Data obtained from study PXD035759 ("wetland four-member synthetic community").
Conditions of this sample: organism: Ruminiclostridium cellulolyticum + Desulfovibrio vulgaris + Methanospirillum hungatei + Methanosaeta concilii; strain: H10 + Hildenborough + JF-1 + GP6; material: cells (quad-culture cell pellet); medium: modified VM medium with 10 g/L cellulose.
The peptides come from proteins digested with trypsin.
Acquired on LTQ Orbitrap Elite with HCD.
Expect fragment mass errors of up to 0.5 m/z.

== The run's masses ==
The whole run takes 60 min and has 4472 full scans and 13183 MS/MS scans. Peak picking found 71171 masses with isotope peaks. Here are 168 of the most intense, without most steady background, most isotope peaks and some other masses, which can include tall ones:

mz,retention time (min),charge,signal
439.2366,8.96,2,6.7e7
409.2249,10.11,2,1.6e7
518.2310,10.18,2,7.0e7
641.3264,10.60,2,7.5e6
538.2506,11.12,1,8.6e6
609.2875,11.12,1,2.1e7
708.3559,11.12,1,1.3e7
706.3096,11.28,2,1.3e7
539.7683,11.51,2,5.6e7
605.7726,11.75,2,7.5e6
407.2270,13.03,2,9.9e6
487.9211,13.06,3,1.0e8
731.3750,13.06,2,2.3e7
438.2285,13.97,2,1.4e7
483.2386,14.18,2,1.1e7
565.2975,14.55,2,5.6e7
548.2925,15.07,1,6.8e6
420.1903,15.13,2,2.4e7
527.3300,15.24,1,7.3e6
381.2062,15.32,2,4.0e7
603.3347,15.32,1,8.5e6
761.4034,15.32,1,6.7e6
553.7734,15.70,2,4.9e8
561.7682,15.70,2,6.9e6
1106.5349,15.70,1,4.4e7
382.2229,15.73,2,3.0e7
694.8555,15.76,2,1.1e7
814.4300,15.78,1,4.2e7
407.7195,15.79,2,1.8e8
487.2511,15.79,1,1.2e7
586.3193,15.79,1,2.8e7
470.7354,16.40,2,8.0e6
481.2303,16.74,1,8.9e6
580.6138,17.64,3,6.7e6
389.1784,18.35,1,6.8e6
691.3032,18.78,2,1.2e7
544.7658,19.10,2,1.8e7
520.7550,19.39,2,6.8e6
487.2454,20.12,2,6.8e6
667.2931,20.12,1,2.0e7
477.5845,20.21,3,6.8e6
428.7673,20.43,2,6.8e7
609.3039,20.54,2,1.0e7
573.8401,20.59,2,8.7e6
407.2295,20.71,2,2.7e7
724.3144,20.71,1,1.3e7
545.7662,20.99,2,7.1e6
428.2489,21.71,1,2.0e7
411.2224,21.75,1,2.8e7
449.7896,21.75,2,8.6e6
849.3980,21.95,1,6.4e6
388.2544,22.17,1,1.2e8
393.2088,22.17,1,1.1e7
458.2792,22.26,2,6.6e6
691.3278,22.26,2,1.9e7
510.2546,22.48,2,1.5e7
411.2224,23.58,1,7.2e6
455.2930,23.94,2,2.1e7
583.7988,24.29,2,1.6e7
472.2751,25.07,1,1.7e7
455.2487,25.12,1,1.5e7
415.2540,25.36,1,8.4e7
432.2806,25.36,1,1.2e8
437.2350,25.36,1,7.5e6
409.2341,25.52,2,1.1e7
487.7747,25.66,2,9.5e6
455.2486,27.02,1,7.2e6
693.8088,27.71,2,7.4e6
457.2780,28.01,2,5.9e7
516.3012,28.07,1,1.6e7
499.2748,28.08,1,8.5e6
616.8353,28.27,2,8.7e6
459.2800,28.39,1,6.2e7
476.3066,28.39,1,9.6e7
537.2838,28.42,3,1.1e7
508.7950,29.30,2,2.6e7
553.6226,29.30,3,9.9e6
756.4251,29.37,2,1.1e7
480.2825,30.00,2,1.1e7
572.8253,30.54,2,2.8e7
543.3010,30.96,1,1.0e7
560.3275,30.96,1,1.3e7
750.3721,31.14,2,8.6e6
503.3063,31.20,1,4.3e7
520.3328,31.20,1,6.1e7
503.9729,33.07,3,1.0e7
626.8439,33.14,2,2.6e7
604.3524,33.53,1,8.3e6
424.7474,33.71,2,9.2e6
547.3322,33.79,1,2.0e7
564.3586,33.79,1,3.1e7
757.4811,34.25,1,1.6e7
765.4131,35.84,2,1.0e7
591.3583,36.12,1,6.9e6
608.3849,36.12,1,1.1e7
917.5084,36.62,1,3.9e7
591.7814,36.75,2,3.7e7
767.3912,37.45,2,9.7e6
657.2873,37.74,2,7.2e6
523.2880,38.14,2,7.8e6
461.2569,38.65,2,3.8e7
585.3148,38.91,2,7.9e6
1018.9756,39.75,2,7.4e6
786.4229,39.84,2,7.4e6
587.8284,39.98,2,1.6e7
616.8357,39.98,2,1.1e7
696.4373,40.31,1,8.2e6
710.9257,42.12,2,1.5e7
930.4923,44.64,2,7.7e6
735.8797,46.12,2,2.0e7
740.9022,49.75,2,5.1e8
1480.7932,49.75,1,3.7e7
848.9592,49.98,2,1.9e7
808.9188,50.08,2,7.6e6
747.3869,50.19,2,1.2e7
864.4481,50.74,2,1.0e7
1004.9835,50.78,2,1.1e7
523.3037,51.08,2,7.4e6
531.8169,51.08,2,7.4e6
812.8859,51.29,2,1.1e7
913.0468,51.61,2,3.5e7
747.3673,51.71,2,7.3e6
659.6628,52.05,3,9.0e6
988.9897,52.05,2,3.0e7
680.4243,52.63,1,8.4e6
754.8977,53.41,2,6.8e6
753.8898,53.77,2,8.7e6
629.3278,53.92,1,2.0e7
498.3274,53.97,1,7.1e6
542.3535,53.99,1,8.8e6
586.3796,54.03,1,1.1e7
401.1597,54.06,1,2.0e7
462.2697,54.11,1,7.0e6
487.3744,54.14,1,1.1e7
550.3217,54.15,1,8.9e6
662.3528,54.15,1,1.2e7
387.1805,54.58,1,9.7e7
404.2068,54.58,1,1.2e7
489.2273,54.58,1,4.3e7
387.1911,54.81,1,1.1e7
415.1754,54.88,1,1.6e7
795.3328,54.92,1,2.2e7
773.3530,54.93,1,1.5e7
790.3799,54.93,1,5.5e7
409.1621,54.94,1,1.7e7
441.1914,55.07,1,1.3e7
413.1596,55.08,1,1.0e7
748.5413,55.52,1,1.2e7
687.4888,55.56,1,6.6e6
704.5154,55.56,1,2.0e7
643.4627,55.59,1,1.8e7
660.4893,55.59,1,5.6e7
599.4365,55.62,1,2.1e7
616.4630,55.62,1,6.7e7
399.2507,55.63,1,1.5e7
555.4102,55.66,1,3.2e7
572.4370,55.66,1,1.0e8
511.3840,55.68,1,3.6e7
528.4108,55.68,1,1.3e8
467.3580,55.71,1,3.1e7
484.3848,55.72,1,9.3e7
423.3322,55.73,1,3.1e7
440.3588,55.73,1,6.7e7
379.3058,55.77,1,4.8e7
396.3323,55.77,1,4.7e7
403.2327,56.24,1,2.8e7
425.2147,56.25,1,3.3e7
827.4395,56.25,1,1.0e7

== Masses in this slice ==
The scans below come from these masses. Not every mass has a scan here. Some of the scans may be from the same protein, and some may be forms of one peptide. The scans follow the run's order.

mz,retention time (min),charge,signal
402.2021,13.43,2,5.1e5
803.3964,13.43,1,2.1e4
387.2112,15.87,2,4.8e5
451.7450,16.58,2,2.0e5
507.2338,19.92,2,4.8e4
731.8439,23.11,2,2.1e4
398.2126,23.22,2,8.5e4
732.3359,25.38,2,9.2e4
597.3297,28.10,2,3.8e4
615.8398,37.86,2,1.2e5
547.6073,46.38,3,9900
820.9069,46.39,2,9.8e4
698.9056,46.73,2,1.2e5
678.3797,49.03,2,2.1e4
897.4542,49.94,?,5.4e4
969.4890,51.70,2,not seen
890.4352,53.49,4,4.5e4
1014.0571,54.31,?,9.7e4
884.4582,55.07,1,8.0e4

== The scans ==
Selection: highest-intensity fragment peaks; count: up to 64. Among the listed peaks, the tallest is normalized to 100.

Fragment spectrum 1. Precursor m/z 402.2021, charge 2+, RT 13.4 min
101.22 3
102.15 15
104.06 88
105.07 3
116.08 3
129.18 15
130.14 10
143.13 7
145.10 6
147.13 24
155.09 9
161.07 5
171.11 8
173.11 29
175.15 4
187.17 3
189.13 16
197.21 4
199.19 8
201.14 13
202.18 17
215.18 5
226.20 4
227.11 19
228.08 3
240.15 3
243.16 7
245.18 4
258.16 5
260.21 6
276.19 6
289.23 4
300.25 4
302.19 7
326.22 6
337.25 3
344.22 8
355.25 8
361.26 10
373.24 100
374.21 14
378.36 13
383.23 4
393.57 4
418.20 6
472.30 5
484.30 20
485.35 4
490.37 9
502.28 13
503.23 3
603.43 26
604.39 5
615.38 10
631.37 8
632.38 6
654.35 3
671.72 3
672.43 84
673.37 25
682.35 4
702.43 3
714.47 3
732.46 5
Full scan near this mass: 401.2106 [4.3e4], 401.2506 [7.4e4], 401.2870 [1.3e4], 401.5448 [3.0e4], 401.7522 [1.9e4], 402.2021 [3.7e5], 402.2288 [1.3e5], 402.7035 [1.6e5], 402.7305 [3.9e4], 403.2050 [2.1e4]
Interpretation: MGLEPEK
Conf.: near certain, 99%
Source protein: HAD superfamily (Subfamily IIIA) phosphatase, TIGR01668 (Ccel_0662, B8I7B8)
Fragment assignments:
* 129.18 = y1-H2O
* 147.13 = y1
* 161.07 = a2
* 171.11 = b2-H2O
* 189.13 = b2
* 258.16 = y2-H2O
* 276.19 = y2
* 302.19 = b3
* 355.25 = y3-H2O
* 373.24 = y3
* 374.21 = y3 iso1
* 484.30 = y4-H2O
* 502.28 = y4
* 503.23 = y4 iso1
* 615.38 = y5
* 654.35 = y6-H2O
* 672.43 = y6
* 673.37 = y6 iso1

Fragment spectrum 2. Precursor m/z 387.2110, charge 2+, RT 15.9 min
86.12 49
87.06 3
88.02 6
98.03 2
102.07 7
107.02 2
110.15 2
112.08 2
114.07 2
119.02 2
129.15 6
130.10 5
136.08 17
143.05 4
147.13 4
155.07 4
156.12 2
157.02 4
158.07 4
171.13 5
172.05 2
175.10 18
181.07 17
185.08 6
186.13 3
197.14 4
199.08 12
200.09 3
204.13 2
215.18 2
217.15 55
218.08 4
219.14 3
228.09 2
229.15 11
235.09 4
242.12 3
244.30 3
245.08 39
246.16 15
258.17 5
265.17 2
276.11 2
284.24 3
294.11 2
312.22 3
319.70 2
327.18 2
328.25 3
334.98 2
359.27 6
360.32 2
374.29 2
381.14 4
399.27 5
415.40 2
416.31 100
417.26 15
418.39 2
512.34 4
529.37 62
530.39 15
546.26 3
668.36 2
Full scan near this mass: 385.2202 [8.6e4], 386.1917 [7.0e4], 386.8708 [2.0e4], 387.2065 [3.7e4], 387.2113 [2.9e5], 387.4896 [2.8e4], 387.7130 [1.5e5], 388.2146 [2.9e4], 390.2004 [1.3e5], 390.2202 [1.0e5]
Interpretation: DEIGIAR
Conf.: near certain, 99%
Source protein: Lon protease (lon, B8I6Q4)
Fragment assignments:
* 86.12 = imm L/I
* 88.02 = a1
* 158.07 = y1-NH3
* 175.10 = y1
* 217.15 = a2
* 229.15 = y2-NH3
* 245.08 = b2
* 246.16 = y2
* 359.27 = y3
* 360.32 = y3 iso1
* 399.27 = y4-NH3
* 416.31 = y4
* 417.26 = y4 iso1
* 512.34 = y5-NH3
* 529.37 = y5
* 530.39 = y5 iso1

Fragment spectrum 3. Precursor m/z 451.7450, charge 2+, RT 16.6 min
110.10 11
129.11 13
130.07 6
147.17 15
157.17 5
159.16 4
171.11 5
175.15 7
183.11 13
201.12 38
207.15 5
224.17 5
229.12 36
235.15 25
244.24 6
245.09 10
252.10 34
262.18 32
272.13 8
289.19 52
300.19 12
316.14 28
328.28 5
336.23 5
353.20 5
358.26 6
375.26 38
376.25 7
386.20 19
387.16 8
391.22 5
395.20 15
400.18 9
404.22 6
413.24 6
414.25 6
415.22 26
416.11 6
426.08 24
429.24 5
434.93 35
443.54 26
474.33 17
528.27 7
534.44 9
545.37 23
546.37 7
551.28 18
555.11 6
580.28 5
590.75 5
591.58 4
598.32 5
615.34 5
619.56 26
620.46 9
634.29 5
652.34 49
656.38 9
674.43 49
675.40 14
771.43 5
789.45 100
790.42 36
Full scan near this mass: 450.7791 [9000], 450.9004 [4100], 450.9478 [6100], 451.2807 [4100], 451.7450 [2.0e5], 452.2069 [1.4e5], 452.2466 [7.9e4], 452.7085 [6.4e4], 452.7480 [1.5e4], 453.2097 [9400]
Interpretation: IDEAVIDK
Conf.: near certain, 99%
Source protein: 3-methyl-2-oxobutanoate hydroxymethyltransferase (panB, B8I2Z4)
Fragment assignments:
* 129.11 = y1-H2O
* 147.17 = y1
* 201.12 = a2
* 229.12 = b2
* 244.24 = y2-H2O
* 245.09 = y2-NH3
* 262.18 = y2
* 375.26 = y3
* 376.25 = y3 iso1
* 386.20 = y7-H2O++
* 395.20 = y7++
* 429.24 = b4
* 474.33 = y4
* 528.27 = b5
* 545.37 = y5
* 546.37 = y5 iso1
* 656.38 = y6-H2O
* 674.43 = y6
* 675.40 = y6 iso1
* 771.43 = y7-H2O
* 789.45 = y7
* 790.42 = y7 iso1

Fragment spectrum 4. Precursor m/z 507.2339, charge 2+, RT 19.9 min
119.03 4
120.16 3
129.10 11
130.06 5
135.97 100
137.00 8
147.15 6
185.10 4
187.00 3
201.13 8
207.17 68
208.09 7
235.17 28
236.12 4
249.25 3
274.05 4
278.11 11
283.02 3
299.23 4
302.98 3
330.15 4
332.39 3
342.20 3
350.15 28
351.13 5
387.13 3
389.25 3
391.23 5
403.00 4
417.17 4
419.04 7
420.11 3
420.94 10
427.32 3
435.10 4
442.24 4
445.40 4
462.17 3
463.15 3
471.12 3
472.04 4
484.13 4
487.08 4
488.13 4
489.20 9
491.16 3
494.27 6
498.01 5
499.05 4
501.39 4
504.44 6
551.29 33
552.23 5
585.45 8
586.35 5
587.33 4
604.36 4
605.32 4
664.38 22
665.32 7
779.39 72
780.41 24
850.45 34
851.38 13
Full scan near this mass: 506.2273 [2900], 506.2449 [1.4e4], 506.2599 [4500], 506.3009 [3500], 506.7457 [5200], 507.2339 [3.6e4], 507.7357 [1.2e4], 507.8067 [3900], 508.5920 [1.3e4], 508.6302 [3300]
Interpretation: YADLGSEMK
Conf.: near certain, 99%
Source protein: 3-methyl-2-oxobutanoate hydroxymethyltransferase (panB, B8I2Z4)
Fragment assignments:
* 129.10 = y1-H2O
* 147.15 = y1
* 207.17 = a2
* 235.17 = b2
* 278.11 = y2
* 350.15 = b3
* 351.13 = b3 iso1
* 389.25 = y3-H2O
* 494.27 = y4
* 551.29 = y5
* 552.23 = y5 iso1
* 664.38 = y6
* 665.32 = y6 iso1
* 779.39 = y7
* 780.41 = y7 iso1
* 850.45 = y8
* 851.38 = y8 iso1

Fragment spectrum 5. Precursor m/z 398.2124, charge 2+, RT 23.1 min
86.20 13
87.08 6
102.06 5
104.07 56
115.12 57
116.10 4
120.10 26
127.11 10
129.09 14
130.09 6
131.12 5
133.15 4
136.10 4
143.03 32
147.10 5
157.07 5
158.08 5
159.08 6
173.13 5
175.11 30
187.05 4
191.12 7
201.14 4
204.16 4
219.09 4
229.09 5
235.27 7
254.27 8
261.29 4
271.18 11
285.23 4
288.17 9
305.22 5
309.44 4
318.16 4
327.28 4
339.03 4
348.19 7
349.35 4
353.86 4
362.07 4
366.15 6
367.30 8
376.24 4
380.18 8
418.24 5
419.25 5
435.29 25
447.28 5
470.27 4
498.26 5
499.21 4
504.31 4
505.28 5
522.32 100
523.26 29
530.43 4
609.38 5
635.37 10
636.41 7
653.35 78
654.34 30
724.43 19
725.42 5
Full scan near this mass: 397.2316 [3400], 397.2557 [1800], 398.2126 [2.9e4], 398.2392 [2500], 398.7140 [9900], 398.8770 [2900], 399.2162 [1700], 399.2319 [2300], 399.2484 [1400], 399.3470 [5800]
Interpretation: AAMSFIR
Conf.: near certain, 99%
Source protein: Lon protease (lon, B8I6Q4)
Fragment assignments:
* 86.20 = imm L/I
* 104.07 = imm M
* 115.12 = a2
* 120.10 = imm F
* 143.03 = b2
* 157.07 = y1-H2O
* 175.11 = y1
* 271.18 = y2-NH3
* 288.17 = y2
* 418.24 = y3-NH3
* 435.29 = y3
* 504.31 = y4-H2O
* 505.28 = y4-NH3
* 522.32 = y4
* 523.26 = y4 iso1
* 635.37 = y5-H2O
* 653.35 = y5
* 654.34 = y5 iso1
* 724.43 = y6
* 725.42 = y6 iso1

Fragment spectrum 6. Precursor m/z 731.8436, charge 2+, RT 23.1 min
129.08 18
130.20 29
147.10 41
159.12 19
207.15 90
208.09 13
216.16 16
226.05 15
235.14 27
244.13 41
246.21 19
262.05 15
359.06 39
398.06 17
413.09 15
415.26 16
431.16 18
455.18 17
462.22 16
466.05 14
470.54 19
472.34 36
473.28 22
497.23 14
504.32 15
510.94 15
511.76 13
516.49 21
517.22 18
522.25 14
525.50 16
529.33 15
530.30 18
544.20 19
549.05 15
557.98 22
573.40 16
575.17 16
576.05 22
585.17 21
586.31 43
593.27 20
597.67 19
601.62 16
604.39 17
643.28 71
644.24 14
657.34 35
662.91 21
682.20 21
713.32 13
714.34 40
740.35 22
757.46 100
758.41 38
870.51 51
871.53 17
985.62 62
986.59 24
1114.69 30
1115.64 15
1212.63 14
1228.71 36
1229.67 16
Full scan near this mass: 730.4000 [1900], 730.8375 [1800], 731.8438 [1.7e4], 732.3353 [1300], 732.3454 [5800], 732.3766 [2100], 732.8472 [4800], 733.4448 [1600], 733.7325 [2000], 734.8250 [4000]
Interpretation: SFNEDINGGGPEVK
Conf.: near certain, 99%
Source protein: Uncharacterized protein (Ccel_1396, B8I1F2)
Fragment assignments:
* 129.08 = y1-H2O
* 130.20 = y1-NH3
* 147.10 = y1
* 207.15 = a2
* 235.14 = b2
* 246.21 = y2
* 472.34 = y4
* 529.33 = y5
* 557.98 = y11++
* 575.17 = b5-H2O
* 586.31 = y6
* 593.27 = b5
* 643.28 = y7
* 644.24 = y7 iso1
* 740.35 = y8-NH3
* 757.46 = y8
* 758.41 = y8 iso1
* 870.51 = y9
* 871.53 = y9 iso1
* 985.62 = y10
* 986.59 = y10 iso1
* 1114.69 = y11
* 1115.64 = y11 iso1
* 1228.71 = y12
* 1229.67 = y12 iso1

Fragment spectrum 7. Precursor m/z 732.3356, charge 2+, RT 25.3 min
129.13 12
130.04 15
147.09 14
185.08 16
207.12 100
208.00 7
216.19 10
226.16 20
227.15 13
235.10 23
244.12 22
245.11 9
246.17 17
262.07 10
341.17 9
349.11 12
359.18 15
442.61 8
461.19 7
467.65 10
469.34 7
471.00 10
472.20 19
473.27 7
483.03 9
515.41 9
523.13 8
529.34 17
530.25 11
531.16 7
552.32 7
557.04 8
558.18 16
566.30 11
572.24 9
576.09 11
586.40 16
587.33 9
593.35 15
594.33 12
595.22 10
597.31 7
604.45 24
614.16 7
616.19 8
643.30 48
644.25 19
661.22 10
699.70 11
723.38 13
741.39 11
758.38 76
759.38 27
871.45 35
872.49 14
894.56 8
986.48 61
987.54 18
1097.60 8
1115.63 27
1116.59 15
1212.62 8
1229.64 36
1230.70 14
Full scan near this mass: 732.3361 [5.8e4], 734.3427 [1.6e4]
Relative to scan 6, this peptide measures about 0.98 Da heavier. Shared peaks include that scan's b5, y1, y2, y4, y5, y6, y7 and y11++.
Interpretation: SFNEDIN[+0.9840]GGGPEVK
Conf.: very likely, 90%
Source protein: Uncharacterized protein (Ccel_1396, B8I1F2)
Fragment assignments:
* 129.13 = y1-H2O
* 147.09 = y1
* 207.12 = a2
* 235.10 = b2
* 246.17 = y2
* 349.11 = b3
* 461.19 = b4-NH3
* 472.20 = y4
* 473.27 = y4 iso1
* 529.34 = y5
* 558.18 = y11++
* 586.40 = y6
* 593.35 = b5
* 643.30 = y7
* 644.25 = y7 iso1
* 723.38 = parent-H2O++
* 741.39 = y8-NH3
* 758.38 = y8
* 759.38 = y8 iso1
* 871.45 = y9
* 872.49 = y9 iso1
* 986.48 = y10
* 987.54 = y10 iso1
* 1115.63 = y11
* 1116.59 = y11 iso1
* 1212.62 = y12-NH3
* 1229.64 = y12
* 1230.70 = y12 iso1

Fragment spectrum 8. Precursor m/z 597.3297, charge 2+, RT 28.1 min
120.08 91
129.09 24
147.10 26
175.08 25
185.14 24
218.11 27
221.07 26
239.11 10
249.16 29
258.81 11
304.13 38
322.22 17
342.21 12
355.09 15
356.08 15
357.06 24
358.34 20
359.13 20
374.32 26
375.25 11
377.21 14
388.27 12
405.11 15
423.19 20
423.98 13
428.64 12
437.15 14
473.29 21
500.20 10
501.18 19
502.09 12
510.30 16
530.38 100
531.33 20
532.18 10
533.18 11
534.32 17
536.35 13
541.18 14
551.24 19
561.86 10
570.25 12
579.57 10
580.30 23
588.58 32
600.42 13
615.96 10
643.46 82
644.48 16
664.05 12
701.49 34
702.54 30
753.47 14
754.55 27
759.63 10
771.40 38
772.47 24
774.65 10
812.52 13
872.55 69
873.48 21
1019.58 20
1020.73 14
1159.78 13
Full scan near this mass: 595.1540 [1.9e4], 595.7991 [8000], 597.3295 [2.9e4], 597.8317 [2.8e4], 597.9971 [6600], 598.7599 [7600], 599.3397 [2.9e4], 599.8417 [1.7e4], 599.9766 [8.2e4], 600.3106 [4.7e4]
Interpretation: SSFTQIGVGVAK
Conf.: near certain, 99%
Source protein: SCP-like extracellular (Ccel_1426, B8I1I2)
Fragment assignments:
* 120.08 = imm F
* 129.09 = y1-H2O
* 147.10 = y1 or a2
* 175.08 = b2
* 218.11 = y2
* 304.13 = b3-H2O
* 322.22 = b3 or y7++
* 374.32 = y4
* 405.11 = b4-H2O
* 423.19 = b4
* 473.29 = y5
* 510.30 = y10++
* 530.38 = y6
* 531.33 = y6 iso1
* 533.18 = b5-H2O
* 534.32 = b5-NH3
* 551.24 = b5
* 588.58 = parent-H2O++
* 643.46 = y7
* 644.48 = y7 iso1
* 771.40 = y8
* 772.47 = y8 iso1
* 872.55 = y9
* 873.48 = y9 iso1
* 1019.58 = y10
* 1020.73 = y10 iso1

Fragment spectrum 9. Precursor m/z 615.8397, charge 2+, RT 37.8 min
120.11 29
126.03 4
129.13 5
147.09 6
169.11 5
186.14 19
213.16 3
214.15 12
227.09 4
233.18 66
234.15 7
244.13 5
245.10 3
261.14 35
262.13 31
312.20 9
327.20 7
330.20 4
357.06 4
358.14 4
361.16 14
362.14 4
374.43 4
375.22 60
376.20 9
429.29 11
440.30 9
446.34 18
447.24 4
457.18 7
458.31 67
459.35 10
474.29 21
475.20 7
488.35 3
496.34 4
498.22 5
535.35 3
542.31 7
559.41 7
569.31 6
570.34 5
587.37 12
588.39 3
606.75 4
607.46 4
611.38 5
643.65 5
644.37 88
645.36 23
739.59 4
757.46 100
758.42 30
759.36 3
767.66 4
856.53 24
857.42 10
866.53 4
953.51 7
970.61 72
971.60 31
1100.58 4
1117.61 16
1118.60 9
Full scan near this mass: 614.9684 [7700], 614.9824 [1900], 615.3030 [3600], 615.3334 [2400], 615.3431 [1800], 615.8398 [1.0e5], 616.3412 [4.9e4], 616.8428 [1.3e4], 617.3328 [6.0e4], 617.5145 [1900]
Interpretation: IFNVLGEPVDK
Conf.: near certain, 99%
Source protein: ATP synthase subunit beta (atpD, B8I579)
Fragment assignments:
* 120.11 = imm F
* 129.13 = y1-H2O
* 147.09 = y1
* 233.18 = a2
* 261.14 = b2
* 358.14 = b3-NH3
* 361.16 = y3
* 362.14 = y3 iso1
* 375.22 = b3
* 376.20 = b3 iso1
* 440.30 = y4-H2O
* 446.34 = a4
* 457.18 = b4-NH3
* 458.31 = y4
* 459.35 = y4 iso1
* 474.29 = b4
* 475.20 = b4 iso1
* 587.37 = b5 or y5
* 644.37 = y6
* 645.36 = y6 iso1
* 757.46 = y7
* 758.42 = y7 iso1
* 856.53 = y8
* 857.42 = y8 iso1
* 953.51 = y9-NH3
* 970.61 = y9
* 971.60 = y9 iso1
* 1100.58 = y10-NH3
* 1117.61 = y10
* 1118.60 = y10 iso1

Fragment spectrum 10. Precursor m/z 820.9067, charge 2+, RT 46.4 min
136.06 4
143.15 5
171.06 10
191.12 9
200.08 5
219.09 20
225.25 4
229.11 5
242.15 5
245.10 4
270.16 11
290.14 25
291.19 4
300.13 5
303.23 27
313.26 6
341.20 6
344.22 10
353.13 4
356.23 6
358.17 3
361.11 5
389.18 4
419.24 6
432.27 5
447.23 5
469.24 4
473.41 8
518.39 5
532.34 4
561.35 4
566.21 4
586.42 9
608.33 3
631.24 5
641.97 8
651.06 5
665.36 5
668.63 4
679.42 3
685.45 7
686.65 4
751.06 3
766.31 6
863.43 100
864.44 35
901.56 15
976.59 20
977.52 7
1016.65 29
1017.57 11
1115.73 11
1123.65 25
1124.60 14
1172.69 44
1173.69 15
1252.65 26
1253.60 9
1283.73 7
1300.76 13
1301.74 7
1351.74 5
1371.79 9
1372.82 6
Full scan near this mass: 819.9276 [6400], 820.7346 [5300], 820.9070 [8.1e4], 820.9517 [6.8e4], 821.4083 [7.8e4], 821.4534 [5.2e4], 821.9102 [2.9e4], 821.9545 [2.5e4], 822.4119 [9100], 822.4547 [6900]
Interpretation: AFAVEFLPGQYDQR
Conf.: near certain, 99%
Source protein: Phosphoribosylformylglycinamidine synthase (Ccel_0499, B8I6I9)
Fragment assignments:
* 136.06 = imm Y
* 191.12 = a2
* 219.09 = b2
* 290.14 = b3
* 303.23 = y2
* 389.18 = b4
* 432.27 = y7++
* 518.39 = b5
* 665.36 = b6
* 766.31 = y6
* 863.43 = y7
* 864.44 = y7 iso1
* 976.59 = y8
* 977.52 = y8 iso1
* 1123.65 = y9
* 1124.60 = y9 iso1
* 1252.65 = y10
* 1253.60 = y10 iso1
* 1351.74 = y11

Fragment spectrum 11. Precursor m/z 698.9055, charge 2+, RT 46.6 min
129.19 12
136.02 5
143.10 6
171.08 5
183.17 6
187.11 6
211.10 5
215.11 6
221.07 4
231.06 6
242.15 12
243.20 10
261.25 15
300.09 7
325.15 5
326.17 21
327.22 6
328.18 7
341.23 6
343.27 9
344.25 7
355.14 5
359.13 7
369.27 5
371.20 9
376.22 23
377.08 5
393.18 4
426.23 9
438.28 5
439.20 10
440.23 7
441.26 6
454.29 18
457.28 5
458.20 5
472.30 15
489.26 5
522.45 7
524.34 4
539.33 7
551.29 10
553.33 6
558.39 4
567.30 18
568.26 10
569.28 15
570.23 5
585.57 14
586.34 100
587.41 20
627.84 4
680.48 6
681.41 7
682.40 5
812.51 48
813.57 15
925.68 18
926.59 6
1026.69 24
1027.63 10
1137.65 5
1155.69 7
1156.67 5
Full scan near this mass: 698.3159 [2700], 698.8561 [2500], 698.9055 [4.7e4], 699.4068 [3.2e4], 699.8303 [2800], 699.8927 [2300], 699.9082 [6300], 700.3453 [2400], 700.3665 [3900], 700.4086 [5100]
Interpretation: AGIETIILPIDNK
Conf.: near certain, 99%
Source protein: Lon protease (lon, B8I6Q4)
Fragment assignments:
* 129.19 = b2 or y1-H2O
* 242.15 = b3
* 261.25 = y2
* 343.27 = a4
* 359.13 = y3-NH3
* 371.20 = b4
* 376.22 = y3
* 377.08 = y3 iso1
* 454.29 = b5-H2O
* 472.30 = b5
* 489.26 = y4
* 567.30 = b6-H2O
* 569.28 = y5-NH3 or y10-H2O++
* 586.34 = y5
* 587.41 = y5 iso1
* 680.48 = b7-H2O
* 812.51 = y7
* 813.57 = y7 iso1
* 925.68 = y8
* 926.59 = y8 iso1
* 1026.69 = y9
* 1027.63 = y9 iso1
* 1137.65 = y10-H2O
* 1155.69 = y10
* 1156.67 = y10 iso1

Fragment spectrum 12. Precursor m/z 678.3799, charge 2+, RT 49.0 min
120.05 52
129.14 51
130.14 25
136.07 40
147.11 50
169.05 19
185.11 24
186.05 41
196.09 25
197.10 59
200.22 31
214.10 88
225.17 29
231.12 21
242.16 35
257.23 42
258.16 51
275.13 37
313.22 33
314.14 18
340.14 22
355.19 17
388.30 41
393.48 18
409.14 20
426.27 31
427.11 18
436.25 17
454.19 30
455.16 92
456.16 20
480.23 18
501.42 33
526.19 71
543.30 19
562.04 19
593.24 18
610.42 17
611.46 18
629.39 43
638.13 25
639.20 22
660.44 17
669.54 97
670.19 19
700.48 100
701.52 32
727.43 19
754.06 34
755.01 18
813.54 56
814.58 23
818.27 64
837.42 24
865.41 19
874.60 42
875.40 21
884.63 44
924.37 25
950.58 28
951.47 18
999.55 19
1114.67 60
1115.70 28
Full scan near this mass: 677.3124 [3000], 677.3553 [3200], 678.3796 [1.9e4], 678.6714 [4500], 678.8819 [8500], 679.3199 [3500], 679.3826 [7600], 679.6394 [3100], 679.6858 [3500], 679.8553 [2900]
Interpretation: QLDDALAQLIQK
Conf.: near certain, 99%
Source protein: Type III secretion system protein, IpaC family, putative (DVUA0111, Q72WH8, Nitratidesulfovibrio vulgaris)
Fragment assignments:
* 129.14 = y1-H2O
* 147.11 = y1
* 214.10 = a2
* 225.17 = b2-NH3
* 242.16 = b2
* 257.23 = y2-H2O
* 275.13 = y2
* 340.14 = b3-NH3
* 388.30 = y3
* 454.19 = b4-H2O
* 455.16 = b4-NH3
* 456.16 = b4-NH3 iso1
* 501.42 = y4
* 526.19 = b5-NH3
* 543.30 = b5
* 611.46 = y5-H2O
* 629.39 = y5
* 669.54 = parent-H2O++
* 700.48 = y6
* 701.52 = y6 iso1
* 727.43 = b7
* 813.54 = y7
* 814.58 = y7 iso1
* 837.42 = b8-H2O
* 884.63 = y8
* 950.58 = b9-H2O
* 999.55 = y9
* 1114.67 = y10
* 1115.70 = y10 iso1

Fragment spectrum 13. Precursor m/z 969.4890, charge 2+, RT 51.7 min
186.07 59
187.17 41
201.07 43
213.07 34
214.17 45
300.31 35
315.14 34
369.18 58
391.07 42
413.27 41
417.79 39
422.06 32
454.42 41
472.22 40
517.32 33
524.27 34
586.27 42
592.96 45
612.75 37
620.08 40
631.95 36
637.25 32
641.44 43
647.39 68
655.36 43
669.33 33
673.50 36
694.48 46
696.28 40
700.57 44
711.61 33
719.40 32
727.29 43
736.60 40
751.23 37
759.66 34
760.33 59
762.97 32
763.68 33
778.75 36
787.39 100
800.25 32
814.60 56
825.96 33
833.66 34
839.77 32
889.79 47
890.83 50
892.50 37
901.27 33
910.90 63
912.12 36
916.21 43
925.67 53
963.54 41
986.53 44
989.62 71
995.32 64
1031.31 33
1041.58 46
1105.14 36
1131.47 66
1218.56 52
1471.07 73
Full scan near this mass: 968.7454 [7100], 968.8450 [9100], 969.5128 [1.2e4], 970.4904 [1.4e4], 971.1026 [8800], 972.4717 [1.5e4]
Interpretation: unknown

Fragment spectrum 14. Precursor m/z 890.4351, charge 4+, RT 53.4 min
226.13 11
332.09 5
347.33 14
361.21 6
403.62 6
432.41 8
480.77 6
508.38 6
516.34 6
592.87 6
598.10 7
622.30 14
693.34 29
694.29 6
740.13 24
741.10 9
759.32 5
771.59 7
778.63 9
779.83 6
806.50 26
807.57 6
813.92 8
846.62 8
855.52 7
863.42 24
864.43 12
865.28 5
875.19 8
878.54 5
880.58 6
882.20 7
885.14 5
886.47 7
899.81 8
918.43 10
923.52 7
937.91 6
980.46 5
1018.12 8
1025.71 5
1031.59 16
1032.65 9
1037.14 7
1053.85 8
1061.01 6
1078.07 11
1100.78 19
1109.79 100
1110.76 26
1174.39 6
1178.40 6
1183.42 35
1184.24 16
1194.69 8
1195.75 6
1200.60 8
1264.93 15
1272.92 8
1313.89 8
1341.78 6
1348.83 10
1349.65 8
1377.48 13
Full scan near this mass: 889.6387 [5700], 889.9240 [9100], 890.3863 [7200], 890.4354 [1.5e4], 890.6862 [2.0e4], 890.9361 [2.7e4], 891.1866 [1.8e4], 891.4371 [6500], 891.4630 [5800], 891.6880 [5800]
Interpretation: HGITVNAIGPAYFPSEM[+15.9949]TDDILANEDFHNLIK
Conf.: near certain, 99%
Source protein: Short-chain dehydrogenase/reductase SDR (Ccel_2618, B8I6V4)
Fragment assignments:
* 347.33 = b7++
* 432.41 = b9++
* 480.77 = b10++
* 516.34 = b11++
* 622.30 = b6
* 693.34 = b7
* 694.29 = b7 iso1
* 740.13 = y19+++
* 806.50 = b8
* 807.57 = b8 iso1
* 863.42 = b9
* 864.43 = b9 iso1
* 886.47 = y7
* 918.43 = y24+++
* 1031.59 = b11
* 1032.65 = b11 iso1
* 1061.01 = y18++
* 1100.78 = b30+++ or y19-H2O++
* 1109.79 = y19++
* 1183.42 = y20++
* 1194.69 = b12
* 1195.75 = b12 iso1
* 1200.60 = y10
* 1264.93 = y21++
* 1272.92 = b24++
* 1341.78 = b13
* 1348.83 = y23++
* 1377.48 = y24++

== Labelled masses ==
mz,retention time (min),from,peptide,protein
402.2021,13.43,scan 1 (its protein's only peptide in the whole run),MGLEPEK,"HAD superfamily (Subfamily IIIA) phosphatase, TIGR01668 (B8I7B8) (rests on one peptide)"
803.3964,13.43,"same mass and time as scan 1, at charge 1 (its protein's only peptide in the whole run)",MGLEPEK,"HAD superfamily (Subfamily IIIA) phosphatase, TIGR01668 (B8I7B8) (rests on one peptide)"
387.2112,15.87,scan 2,DEIGIAR,lon
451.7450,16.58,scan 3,IDEAVIDK,panB
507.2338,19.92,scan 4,YADLGSEMK,panB
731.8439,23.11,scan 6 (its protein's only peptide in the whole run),SFNEDINGGGPEVK,Uncharacterized protein (B8I1F2) (rests on one peptide)
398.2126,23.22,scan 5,AAMSFIR,lon
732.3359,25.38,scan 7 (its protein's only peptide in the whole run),SFNEDIN[+0.9840]GGGPEVK,Uncharacterized protein (B8I1F2) (rests on one peptide)
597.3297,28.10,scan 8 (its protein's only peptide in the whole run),SSFTQIGVGVAK,SCP-like extracellular (B8I1I2) (rests on one peptide)
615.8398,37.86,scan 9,IFNVLGEPVDK,atpD
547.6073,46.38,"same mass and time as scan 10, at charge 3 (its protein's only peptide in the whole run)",AFAVEFLPGQYDQR,Phosphoribosylformylglycinamidine synthase (B8I6I9) (rests on one peptide)
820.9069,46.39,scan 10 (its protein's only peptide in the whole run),AFAVEFLPGQYDQR,Phosphoribosylformylglycinamidine synthase (B8I6I9) (rests on one peptide)
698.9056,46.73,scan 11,AGIETIILPIDNK,lon
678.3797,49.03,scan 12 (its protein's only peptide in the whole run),QLDDALAQLIQK,"Type III secretion system protein, IpaC family, putative (Q72WH8) (rests on one peptide)"
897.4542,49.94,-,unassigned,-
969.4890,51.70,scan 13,unassigned,-
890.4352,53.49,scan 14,HGITVNAIGPAYFPSEM[+15.9949]TDDILANEDFHNLIK,Short-chain dehydrogenase/reductase SDR (B8I6V4)
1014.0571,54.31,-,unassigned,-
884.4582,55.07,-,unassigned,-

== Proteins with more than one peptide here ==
- Scans 2, 5 and 11: 3 peptides of Lon protease (lon, B8I6Q4). These scans cover residues 596-602, 643-649 and 732-744 of its 779 residues.
- Scans 3 and 4: 2 peptides of 3-methyl-2-oxobutanoate hydroxymethyltransferase (panB, B8I2Z4). These scans cover residues 241-249 and 273-280 of its 287 residues.